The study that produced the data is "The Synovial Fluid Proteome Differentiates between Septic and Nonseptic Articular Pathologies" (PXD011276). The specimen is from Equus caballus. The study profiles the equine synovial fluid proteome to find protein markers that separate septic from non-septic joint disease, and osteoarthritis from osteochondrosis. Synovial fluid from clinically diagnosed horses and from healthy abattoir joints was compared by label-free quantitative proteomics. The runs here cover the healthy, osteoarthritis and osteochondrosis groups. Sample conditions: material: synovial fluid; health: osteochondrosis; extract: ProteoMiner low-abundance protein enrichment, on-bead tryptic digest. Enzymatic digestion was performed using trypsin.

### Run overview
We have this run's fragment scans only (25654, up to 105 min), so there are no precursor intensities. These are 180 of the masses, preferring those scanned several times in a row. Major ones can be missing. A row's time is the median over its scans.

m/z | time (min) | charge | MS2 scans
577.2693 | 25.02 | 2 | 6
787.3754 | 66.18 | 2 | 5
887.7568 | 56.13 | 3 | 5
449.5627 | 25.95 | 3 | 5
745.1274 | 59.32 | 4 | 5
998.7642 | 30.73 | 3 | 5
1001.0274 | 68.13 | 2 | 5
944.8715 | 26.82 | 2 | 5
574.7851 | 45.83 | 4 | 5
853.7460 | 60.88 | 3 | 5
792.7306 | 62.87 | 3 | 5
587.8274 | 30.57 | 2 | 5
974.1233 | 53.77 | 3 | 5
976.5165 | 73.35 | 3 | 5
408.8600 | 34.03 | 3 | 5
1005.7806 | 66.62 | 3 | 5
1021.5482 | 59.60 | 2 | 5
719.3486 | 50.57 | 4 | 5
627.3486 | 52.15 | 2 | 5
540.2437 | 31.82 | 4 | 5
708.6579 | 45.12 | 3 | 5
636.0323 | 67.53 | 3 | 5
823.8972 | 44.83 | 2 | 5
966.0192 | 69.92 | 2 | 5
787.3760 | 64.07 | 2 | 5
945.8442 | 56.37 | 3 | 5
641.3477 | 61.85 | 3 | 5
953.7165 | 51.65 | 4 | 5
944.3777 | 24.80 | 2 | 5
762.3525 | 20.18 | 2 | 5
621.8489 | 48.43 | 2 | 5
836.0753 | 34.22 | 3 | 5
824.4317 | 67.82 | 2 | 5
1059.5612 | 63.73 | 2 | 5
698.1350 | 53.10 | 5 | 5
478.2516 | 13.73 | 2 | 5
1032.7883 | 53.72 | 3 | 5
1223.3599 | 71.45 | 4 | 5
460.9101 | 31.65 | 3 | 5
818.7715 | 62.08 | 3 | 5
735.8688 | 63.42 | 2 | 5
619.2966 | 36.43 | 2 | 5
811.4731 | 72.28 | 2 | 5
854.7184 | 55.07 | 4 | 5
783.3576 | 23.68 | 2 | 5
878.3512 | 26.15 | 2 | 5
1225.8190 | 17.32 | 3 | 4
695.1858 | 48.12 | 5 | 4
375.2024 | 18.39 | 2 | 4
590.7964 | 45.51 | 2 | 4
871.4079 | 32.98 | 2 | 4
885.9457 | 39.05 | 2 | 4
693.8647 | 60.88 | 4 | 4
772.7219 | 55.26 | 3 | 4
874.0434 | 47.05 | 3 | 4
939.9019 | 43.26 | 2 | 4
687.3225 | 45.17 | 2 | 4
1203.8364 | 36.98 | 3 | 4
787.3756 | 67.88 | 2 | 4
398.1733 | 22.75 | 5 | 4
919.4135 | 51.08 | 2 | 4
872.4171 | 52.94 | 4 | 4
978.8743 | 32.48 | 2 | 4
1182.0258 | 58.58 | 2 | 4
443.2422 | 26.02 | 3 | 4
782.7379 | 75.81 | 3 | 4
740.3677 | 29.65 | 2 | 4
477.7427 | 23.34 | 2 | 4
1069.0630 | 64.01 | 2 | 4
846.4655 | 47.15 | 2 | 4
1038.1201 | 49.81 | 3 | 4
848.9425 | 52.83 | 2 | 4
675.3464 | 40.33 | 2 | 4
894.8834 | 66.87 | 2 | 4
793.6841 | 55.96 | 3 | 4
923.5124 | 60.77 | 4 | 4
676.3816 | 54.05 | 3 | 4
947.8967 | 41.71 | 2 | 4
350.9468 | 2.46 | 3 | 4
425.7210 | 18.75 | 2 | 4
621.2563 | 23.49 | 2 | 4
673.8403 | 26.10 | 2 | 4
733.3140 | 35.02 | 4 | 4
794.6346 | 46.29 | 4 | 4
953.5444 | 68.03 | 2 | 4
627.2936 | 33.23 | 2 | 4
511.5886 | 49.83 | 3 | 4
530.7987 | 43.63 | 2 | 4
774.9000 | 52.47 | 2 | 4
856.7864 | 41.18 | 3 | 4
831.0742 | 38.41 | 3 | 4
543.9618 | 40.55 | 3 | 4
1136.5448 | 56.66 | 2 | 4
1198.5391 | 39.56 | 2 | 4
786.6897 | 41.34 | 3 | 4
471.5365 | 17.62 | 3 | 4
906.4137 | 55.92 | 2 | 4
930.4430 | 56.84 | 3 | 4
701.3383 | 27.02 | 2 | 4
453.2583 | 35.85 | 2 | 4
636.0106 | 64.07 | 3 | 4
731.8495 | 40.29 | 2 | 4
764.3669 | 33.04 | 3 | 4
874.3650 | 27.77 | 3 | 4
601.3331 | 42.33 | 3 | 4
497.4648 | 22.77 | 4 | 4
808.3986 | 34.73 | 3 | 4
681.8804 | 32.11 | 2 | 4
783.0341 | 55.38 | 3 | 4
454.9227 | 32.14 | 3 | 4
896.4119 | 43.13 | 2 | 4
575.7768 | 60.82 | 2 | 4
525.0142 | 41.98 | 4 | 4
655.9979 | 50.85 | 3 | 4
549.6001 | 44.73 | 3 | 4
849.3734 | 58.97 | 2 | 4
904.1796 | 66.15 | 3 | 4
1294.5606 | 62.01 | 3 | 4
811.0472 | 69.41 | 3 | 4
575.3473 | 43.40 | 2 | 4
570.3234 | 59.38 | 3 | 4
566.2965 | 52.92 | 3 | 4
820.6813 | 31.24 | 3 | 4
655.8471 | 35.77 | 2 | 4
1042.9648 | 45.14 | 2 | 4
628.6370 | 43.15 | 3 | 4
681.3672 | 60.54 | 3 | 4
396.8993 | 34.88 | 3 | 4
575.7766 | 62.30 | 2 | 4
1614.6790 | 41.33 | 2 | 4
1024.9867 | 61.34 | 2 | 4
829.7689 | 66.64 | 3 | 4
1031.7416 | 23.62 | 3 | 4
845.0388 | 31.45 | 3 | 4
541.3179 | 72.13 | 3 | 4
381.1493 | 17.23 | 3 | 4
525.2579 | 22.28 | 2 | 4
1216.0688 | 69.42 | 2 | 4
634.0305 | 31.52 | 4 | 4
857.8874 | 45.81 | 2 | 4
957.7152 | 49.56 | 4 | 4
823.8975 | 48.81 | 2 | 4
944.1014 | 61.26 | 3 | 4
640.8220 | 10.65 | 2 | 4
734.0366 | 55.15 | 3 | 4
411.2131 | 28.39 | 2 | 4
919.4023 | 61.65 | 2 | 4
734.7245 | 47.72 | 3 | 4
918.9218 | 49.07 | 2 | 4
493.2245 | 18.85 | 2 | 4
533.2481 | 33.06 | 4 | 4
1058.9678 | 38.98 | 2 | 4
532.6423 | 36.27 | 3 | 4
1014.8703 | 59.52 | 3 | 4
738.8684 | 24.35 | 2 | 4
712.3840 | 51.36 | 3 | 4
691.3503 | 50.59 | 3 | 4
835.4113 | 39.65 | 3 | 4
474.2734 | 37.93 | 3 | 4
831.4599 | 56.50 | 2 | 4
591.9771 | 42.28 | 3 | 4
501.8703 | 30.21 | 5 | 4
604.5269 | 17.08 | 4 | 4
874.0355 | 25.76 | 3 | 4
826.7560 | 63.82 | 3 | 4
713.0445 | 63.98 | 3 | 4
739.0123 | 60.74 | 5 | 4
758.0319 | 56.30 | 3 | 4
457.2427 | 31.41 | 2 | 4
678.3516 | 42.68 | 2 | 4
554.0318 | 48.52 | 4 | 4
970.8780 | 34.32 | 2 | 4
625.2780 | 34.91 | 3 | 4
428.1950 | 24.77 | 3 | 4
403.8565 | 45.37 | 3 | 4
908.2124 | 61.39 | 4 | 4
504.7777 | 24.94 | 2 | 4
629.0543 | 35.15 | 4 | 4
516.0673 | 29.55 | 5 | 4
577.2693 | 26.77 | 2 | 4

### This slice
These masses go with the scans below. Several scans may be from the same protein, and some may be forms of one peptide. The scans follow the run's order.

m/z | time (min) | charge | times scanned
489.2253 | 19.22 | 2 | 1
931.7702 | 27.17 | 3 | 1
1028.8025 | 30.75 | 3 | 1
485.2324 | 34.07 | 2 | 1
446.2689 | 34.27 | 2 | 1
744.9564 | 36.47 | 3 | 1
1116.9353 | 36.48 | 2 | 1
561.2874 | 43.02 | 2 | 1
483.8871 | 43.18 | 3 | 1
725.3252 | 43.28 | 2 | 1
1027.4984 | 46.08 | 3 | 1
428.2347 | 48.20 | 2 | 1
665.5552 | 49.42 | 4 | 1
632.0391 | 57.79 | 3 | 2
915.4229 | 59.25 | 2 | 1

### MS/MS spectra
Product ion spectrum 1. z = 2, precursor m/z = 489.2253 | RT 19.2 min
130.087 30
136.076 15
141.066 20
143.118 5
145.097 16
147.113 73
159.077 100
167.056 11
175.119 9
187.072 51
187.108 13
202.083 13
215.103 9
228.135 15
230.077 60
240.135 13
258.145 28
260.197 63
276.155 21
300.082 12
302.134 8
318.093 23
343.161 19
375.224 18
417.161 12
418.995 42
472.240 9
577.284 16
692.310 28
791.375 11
Fragment annotation:
y1-NH3+ 130.087
y1+ 147.113
a2+ 159.077
b2+ 187.072
internal-VD-CO 187.108
internal-VD 215.103
a3+ 258.145
y2+ 276.155
internal-DSD-H2O 300.082
internal-VDS 302.134
internal-DSD 318.093
y3+ 375.224
internal-VDSD 417.161
y4-H2O+ 472.240
y5+ 577.284
y6+ 692.310
y7+ 791.375
Best match: DAVDSDVEK
Assignment confidence: confident

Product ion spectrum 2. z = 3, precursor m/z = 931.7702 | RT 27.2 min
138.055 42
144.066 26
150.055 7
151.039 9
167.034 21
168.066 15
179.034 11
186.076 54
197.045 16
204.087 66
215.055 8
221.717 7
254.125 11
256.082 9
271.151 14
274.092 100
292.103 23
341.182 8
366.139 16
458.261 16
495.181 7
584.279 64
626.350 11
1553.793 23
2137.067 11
Fragment annotation: none made
Best match: unassigned

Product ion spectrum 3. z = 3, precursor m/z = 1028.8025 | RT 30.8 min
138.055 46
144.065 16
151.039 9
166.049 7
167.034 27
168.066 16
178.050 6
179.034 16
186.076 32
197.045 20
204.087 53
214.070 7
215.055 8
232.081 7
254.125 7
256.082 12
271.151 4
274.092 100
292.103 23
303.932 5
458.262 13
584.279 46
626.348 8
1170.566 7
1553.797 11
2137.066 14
Fragment annotation: none made
Best match: no reliable match

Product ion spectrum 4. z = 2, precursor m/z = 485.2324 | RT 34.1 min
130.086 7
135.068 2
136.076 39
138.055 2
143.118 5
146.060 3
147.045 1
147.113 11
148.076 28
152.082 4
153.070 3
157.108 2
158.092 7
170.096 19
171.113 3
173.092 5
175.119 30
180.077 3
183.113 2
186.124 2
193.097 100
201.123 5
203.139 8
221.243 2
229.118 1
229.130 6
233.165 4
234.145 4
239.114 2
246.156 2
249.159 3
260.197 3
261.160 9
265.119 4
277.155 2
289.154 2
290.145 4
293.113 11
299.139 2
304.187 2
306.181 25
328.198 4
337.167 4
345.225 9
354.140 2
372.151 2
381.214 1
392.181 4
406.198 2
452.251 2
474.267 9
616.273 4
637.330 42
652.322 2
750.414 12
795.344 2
Fragment annotation: none made
Best match: no confident match

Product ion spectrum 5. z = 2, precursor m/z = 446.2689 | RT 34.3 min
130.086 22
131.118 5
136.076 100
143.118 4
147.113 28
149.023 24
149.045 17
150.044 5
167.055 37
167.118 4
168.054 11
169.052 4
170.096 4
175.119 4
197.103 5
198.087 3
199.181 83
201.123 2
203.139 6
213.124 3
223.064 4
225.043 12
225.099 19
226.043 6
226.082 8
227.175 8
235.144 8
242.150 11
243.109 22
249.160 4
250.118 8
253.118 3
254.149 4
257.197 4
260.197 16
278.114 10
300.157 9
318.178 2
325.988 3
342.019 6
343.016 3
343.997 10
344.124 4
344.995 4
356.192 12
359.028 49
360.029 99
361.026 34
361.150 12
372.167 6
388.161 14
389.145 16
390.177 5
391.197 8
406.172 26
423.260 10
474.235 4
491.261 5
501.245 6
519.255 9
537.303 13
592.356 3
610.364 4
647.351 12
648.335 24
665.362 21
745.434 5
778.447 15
Fragment annotation:
y1-NH3+ 130.086
immonium Y 136.076
y1+ 147.113
a2+ 199.181
b2+ 227.175
y2+ 260.197
internal-LQN 356.192
internal-NYL 391.197
internal-QNY 406.172
y3+ 423.260
internal-LQNY 519.255
y4+ 537.303
y5-NH3+ 648.335
y5+ 665.362
y6+ 778.447
Best match: LLQNYLK
Assignment confidence: confident

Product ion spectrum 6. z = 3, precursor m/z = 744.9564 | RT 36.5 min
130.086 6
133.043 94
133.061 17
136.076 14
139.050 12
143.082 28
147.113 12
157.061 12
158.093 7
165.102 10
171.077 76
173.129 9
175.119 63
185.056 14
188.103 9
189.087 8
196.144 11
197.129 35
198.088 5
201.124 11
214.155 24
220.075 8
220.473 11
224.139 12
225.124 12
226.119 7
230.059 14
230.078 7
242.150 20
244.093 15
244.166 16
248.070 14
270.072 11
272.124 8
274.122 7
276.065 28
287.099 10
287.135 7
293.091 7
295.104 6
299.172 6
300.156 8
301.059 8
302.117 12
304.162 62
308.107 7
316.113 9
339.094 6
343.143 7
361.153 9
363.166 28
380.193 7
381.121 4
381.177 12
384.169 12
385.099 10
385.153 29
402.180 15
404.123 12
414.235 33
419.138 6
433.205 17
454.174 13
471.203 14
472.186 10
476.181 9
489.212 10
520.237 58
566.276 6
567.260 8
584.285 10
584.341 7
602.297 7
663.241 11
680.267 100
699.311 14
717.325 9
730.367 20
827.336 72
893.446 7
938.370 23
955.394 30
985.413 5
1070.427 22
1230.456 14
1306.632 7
Fragment annotation:
immonium C(cam) 133.043
y1-NH3+ 158.093
internal-SL-CO 173.129
y1+ 175.119
internal-SL 201.124
a2+ 214.155
internal-C(cam)S-CO 220.075
b2-H2O+ 224.139
b2-NH3+ 225.124
internal-C(cam)S-H2O 230.059
internal-DN 230.078
b2+ 242.150
internal-DQ 244.093
internal-C(cam)S 248.070
internal-LC(cam) 274.122
internal-DC(cam) 276.065
internal-DNG 287.099
y2-NH3+ 287.135
y2+ 304.162
internal-FC(cam) 308.107
internal-LC(cam)S-H2O 343.143
internal-LC(cam)S 361.153
b3-H2O+ 384.169
b3-NH3+ 385.153
b3+ 402.180
internal-C(cam)DQ 404.123
y3+ 433.205
b4-H2O+ 471.203
b4-NH3+ 472.186
internal-C(cam)SLD 476.181
b4+ 489.212
y4+ 520.237
b5-H2O+ 584.285
b5+ 602.297
y5-NH3+ 663.241
y5+ 680.267
b6-H2O+ 699.311
b6+ 717.325
y6+ 827.336
y7-NH3+ 938.370
y7+ 955.394
b9-H2O+ 985.413
y8+ 1070.427
y9+ 1230.456
Best match: QLC(cam)SLDNGDC(cam)DQFC(cam)SEER
Assignment confidence: confident

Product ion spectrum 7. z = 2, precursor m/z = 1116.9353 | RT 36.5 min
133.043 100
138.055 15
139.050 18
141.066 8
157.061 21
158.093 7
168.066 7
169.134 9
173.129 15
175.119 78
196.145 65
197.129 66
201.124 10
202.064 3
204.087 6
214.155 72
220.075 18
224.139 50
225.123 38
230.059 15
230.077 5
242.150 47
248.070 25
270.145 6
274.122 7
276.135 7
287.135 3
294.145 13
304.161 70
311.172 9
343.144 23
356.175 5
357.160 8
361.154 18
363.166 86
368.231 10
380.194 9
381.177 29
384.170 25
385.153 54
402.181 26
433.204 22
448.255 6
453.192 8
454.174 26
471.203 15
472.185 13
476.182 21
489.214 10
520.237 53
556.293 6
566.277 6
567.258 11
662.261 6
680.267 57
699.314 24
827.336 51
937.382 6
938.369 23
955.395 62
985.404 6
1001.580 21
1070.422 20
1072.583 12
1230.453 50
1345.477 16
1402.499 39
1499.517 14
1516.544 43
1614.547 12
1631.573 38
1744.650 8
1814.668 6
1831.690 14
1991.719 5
The same neutral mass as scan 6, at another charge and at about the same time. The peaks in common include scan 6's y2+, y3+, y4+, y5+, y6+, y7+, y8+ and y9+.
Fragment annotation:
immonium C(cam) 133.043
y1-NH3+ 158.093
internal-SL-CO 173.129
y1+ 175.119
internal-SL 201.124
a2+ 214.155
internal-C(cam)S-CO 220.075
b2-H2O+ 224.139
b2-NH3+ 225.123
internal-C(cam)S-H2O 230.059
internal-DN 230.077
b2+ 242.150
internal-C(cam)S 248.070
internal-LC(cam) 274.122
internal-QF 276.135
y2-NH3+ 287.135
y2+ 304.161
internal-LC(cam)S-H2O 343.144
internal-LC(cam)S 361.154
b3-H2O+ 384.170
b3-NH3+ 385.153
b3+ 402.181
y3+ 433.204
b4-H2O+ 471.203
b4-NH3+ 472.185
internal-C(cam)SLD 476.182
b4+ 489.214
y4+ 520.237
y5-H2O+ 662.261
y5+ 680.267
b6-H2O+ 699.314
y6+ 827.336
y7-H2O+ 937.382
y7-NH3+ 938.369
y7+ 955.395
b9-H2O+ 985.404
y8+ 1070.422
y9+ 1230.453
y10+ 1345.477
y11+ 1402.499
y12-NH3+ 1499.517
y12+ 1516.544
y13-NH3+ 1614.547
y13+ 1631.573
y14+ 1744.650
y15-NH3+ 1814.668
y15+ 1831.690
y16+ 1991.719
Best match: QLC(cam)SLDNGDC(cam)DQFC(cam)SEER
Assignment confidence: confident

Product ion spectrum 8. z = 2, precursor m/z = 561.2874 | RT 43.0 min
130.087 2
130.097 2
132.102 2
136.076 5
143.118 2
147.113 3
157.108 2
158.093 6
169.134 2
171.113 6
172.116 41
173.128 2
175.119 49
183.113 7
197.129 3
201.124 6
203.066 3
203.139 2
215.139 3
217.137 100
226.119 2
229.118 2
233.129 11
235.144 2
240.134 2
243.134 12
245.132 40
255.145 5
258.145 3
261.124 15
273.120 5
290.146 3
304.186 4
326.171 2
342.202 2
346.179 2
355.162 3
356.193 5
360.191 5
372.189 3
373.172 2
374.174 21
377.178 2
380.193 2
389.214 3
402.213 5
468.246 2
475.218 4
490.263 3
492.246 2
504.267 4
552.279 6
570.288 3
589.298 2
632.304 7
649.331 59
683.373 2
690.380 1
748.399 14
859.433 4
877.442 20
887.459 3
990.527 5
Fragment annotation:
immonium Y 136.076
y1-H2O+ 157.108
y1-NH3+ 158.093
internal-VP-CO 169.134
y1+ 175.119
internal-VP 197.129
internal-EV-CO 201.124
internal-LE-CO 215.139
a2+ 217.137
internal-EV 229.118
internal-PY-CO 233.129
internal-LE 243.134
b2+ 245.132
internal-PY 261.124
y2-NH3+ 273.120
y2+ 290.146
internal-EVP 326.171
internal-LEV 342.202
a3+ 346.179
internal-VPY 360.191
y3-NH3+ 372.189
b3+ 374.174
y3+ 389.214
internal-PYVD 475.218
y4+ 552.279
y5-NH3+ 632.304
y5+ 649.331
y6+ 748.399
y7-H2O+ 859.433
y7+ 877.442
y8+ 990.527
Best match: MLEVPYVDR
Assignment confidence: confident

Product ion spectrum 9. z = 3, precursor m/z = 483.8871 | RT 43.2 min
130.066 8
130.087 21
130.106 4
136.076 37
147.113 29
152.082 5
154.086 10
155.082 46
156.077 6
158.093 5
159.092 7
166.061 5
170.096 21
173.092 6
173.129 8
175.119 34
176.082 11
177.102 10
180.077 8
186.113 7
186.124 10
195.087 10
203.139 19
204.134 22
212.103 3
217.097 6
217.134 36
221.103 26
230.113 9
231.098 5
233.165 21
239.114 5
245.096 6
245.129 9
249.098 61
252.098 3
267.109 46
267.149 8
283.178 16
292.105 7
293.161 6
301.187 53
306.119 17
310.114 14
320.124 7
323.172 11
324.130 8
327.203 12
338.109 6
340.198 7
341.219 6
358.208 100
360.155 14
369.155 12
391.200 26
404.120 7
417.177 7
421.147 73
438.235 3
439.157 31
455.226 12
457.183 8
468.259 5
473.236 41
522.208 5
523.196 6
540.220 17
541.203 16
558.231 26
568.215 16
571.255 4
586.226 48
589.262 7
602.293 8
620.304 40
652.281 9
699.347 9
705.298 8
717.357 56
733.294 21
Fragment annotation:
y1-NH3+ 130.087
y1+ 147.113
internal-GP 155.082
y2-H2O+ 186.124
internal-HG 195.087
y2+ 204.134
internal-GPG 212.103
internal-FP-CO 217.134
a2+ 239.114
internal-FP 245.129
b2-H2O+ 249.098
b2+ 267.109
y3-H2O+ 283.178
y3+ 301.187
b3-H2O+ 306.119
internal-HGD 310.114
internal-GDF 320.124
b3+ 324.130
y4-H2O+ 340.198
y4+ 358.208
internal-PFD 360.155
internal-PFDG 417.177
b4-H2O+ 421.147
b4+ 439.157
y5-H2O+ 455.226
internal-HGDF 457.183
y5+ 473.236
a5+ 558.231
b5-H2O+ 568.215
internal-PFDGPG 571.255
b5+ 586.226
y6-H2O+ 602.293
y6+ 620.304
y7-H2O+ 699.347
a6+ 705.298
y7+ 717.357
b6+ 733.294
Best match: EHGDFFPFDGPGK
Assignment confidence: confident

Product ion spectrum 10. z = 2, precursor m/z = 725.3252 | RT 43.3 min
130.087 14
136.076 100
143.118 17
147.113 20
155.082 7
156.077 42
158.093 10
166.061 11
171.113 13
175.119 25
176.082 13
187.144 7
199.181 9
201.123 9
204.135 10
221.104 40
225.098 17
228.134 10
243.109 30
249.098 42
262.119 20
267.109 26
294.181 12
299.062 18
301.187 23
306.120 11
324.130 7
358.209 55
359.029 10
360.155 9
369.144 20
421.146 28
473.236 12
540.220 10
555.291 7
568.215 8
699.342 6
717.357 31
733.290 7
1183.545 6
Same neutral mass as scan 9, at another charge and at about the same time. Recurring here: that scan's b3+, b6+, y1+, y2+, y3+, y4+, y5+ and y7+.
Fragment annotation:
y1-NH3+ 130.087
y1+ 147.113
y2+ 204.135
b2-H2O+ 249.098
b2+ 267.109
y3+ 301.187
b3-H2O+ 306.120
b3+ 324.130
y4+ 358.209
internal-PFD 360.155
b4-H2O+ 421.146
y5+ 473.236
b5-H2O+ 568.215
y7-H2O+ 699.342
y7+ 717.357
b6+ 733.290
y11+ 1183.545
Best match: EHGDFFPFDGPGK
Assignment confidence: confident

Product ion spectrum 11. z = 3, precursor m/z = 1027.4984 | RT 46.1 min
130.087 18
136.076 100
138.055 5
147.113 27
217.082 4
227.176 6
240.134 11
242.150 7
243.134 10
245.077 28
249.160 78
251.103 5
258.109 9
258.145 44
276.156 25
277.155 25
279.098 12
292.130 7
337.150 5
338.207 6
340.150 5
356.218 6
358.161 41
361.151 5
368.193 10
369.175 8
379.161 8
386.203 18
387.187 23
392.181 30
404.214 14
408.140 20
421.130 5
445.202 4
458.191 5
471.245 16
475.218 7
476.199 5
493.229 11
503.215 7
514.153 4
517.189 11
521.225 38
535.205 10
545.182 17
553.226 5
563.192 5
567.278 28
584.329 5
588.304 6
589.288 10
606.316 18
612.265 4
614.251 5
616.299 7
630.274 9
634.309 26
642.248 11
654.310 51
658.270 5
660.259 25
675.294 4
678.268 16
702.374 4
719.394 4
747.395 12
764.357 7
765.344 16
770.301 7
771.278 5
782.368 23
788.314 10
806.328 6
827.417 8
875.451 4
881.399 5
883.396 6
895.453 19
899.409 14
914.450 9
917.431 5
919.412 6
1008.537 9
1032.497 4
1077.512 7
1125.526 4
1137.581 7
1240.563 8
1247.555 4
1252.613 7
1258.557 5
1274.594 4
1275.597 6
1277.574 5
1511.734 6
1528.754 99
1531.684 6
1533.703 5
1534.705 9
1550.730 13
Fragment annotation:
immonium Y 136.076
a5+ 493.229
b5-H2O+ 503.215
b5+ 521.225
a6+ 606.316
b6-H2O+ 616.299
b6+ 634.309
y6-H2O+ 719.394
b7+ 747.395
b11+ 1077.512
b12+ 1240.563
Best match: AAAC(cam)FLLSAGDYAC(cam)ADGSVRKGTTANYLR selected as M+1
Assignment confidence: possible

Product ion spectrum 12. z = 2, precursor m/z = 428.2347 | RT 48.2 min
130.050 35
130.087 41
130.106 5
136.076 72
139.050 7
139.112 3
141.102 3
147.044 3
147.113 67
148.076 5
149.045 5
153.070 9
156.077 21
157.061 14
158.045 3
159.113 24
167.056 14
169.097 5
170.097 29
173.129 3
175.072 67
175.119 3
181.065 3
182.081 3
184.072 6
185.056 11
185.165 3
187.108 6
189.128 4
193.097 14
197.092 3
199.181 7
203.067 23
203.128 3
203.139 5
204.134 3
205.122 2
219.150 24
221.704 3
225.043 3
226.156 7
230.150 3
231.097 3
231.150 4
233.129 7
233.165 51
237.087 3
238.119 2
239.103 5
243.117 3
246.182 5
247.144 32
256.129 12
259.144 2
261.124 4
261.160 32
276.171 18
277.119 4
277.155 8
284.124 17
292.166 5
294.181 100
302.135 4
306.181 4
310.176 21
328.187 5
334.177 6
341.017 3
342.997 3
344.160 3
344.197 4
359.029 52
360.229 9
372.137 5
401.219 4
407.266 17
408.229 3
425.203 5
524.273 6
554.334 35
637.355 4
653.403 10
Fragment annotation:
y1-NH3+ 130.087
y1+ 147.113
a2+ 175.072
b2-H2O+ 185.056
b2+ 203.067
y2-H2O+ 276.171
y2-NH3+ 277.155
b3-H2O+ 284.124
y2+ 294.181
b3+ 302.135
internal-SVF 334.177
internal-VFI 360.229
y3+ 407.266
internal-FIF 408.229
y4+ 554.334
y5+ 653.403
Best match: DSVFIFK
Assignment confidence: confident

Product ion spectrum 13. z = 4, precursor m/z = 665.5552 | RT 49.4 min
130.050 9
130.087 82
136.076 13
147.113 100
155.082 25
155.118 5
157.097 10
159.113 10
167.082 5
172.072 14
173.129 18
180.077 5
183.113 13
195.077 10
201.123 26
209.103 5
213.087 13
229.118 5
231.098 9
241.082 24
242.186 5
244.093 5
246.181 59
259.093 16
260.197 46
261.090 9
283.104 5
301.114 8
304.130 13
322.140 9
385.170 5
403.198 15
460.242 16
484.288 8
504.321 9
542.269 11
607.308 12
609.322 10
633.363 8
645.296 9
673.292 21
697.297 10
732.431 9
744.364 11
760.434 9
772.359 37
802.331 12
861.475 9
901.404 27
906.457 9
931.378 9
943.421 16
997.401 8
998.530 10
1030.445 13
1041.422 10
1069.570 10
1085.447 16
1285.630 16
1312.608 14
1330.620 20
Fragment annotation:
y1-NH3+ 130.087
y1+ 147.113
b2+ 157.097
internal-GN 172.072
internal-EV-CO 201.123
internal-AH 209.103
internal-TE-H2O 213.087
internal-EV 229.118
internal-TE 231.098
internal-EE-H2O 241.082
y2-H2O+ 242.186
internal-NE 244.093
internal-EE 259.093
y2+ 260.197
internal-EM 261.090
internal-EGN-H2O 283.104
internal-EGN 301.114
y4+ 504.321
b5+ 542.269
y5+ 633.363
y6+ 732.431
a7+ 744.364
b7+ 772.359
y7+ 861.475
b8+ 901.404
y8+ 998.530
b9+ 1030.445
y9+ 1069.570
Best match: VGDRNTEEEEGNEMAHEVEMIIK
Assignment confidence: confident

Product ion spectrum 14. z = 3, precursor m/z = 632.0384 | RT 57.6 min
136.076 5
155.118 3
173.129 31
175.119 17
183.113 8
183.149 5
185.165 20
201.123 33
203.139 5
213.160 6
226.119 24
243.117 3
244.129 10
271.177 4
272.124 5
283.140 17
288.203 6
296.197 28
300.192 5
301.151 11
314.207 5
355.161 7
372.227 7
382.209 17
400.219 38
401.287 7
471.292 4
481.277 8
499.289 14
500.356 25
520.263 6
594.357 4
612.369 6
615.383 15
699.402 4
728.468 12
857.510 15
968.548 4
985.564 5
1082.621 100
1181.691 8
Fragment annotation:
a2+ 173.129
y1+ 175.119
b2-H2O+ 183.113
internal-LV-CO 185.165
b2+ 201.123
internal-LV 213.160
internal-PQ 226.119
internal-DK 244.129
y2-NH3+ 271.177
internal-VGD 272.124
y2+ 288.203
b3-H2O+ 296.197
internal-SLV 300.192
internal-GDK 301.151
b3+ 314.207
internal-PQE 355.161
internal-VGDK 400.219
y3+ 401.287
y4+ 500.356
y5+ 615.383
y6+ 728.468
y7+ 857.510
y8-NH3+ 968.548
y8+ 985.564
y9+ 1082.621
y10+ 1181.691
Best match: LSLVGDKVPQELDVLLR
Assignment confidence: confident

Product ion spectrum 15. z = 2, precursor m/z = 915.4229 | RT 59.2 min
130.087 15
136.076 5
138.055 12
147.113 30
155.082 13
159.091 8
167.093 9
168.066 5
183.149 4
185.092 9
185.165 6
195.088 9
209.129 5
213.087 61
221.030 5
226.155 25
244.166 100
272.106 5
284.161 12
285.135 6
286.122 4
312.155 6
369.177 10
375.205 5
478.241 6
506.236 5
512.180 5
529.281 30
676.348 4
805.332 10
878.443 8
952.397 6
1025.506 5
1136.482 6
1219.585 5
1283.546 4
Fragment annotation:
y1-NH3+ 130.087
y1+ 147.113
internal-PG 155.082
internal-GH-CO 167.093
internal-PD-CO 185.092
internal-GH 195.088
internal-PD 213.087
y2-H2O+ 226.155
y2+ 244.166
a3+ 272.106
internal-HF 285.135
internal-PGM 286.122
internal-VPD 312.155
internal-GVPD 369.177
y3+ 375.205
internal-PDVGH 506.236
b5+ 512.180
y5+ 529.281
y6+ 676.348
b8+ 805.332
y8+ 878.443
b9+ 952.397
y9+ 1025.506
b11-H2O+ 1136.482
y11+ 1219.585
b12-H2O+ 1283.546
Best match: C(pyrocam)GVPDVGHFTTFPGMPK
Assignment confidence: likely

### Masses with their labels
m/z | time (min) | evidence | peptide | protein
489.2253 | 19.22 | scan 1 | DAVDSDVEK | MMP3
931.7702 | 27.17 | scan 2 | no label | -
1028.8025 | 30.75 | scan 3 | no label | -
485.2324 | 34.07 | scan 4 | no label | -
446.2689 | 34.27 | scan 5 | LLQNYLK | CGREF1
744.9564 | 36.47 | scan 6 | QLC(cam)SLDNGDC(cam)DQFC(cam)SEER | F10
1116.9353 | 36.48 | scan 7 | QLC(cam)SLDNGDC(cam)DQFC(cam)SEER | F10
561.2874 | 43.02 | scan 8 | MLEVPYVDR | F10
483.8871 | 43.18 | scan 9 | EHGDFFPFDGPGK | MMP3
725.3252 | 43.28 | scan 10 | EHGDFFPFDGPGK | MMP3
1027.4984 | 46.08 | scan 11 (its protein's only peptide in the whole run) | AAAC(cam)FLLSAGDYAC(cam)ADGSVRKGTTANYLR selected as M+1 (uncertain) | KCNC4, if the peptide is right (rests on one peptide)
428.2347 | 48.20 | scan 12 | DSVFIFK | MMP3
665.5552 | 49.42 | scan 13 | VGDRNTEEEEGNEMAHEVEMIIK | F10
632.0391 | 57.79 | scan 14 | LSLVGDKVPQELDVLLR | PLTP
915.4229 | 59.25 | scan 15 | C(pyrocam)GVPDVGHFTTFPGMPK (uncertain) | MMP3, if the peptide is right

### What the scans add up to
- Scans 1, 9, 10 and 12: 3 peptides of Stromelysin-1 (MMP3, Q28397). These scans cover residues 128-136, 167-179 and 350-356 of its 477 residues. Scan 15 may belong here too.
- Scans 6, 7, 8 and 13: 3 peptides of Coagulation factor X (F10, F6TDH5). These scans cover residues 127-144, 289-311 and 380-388 of its 485 residues.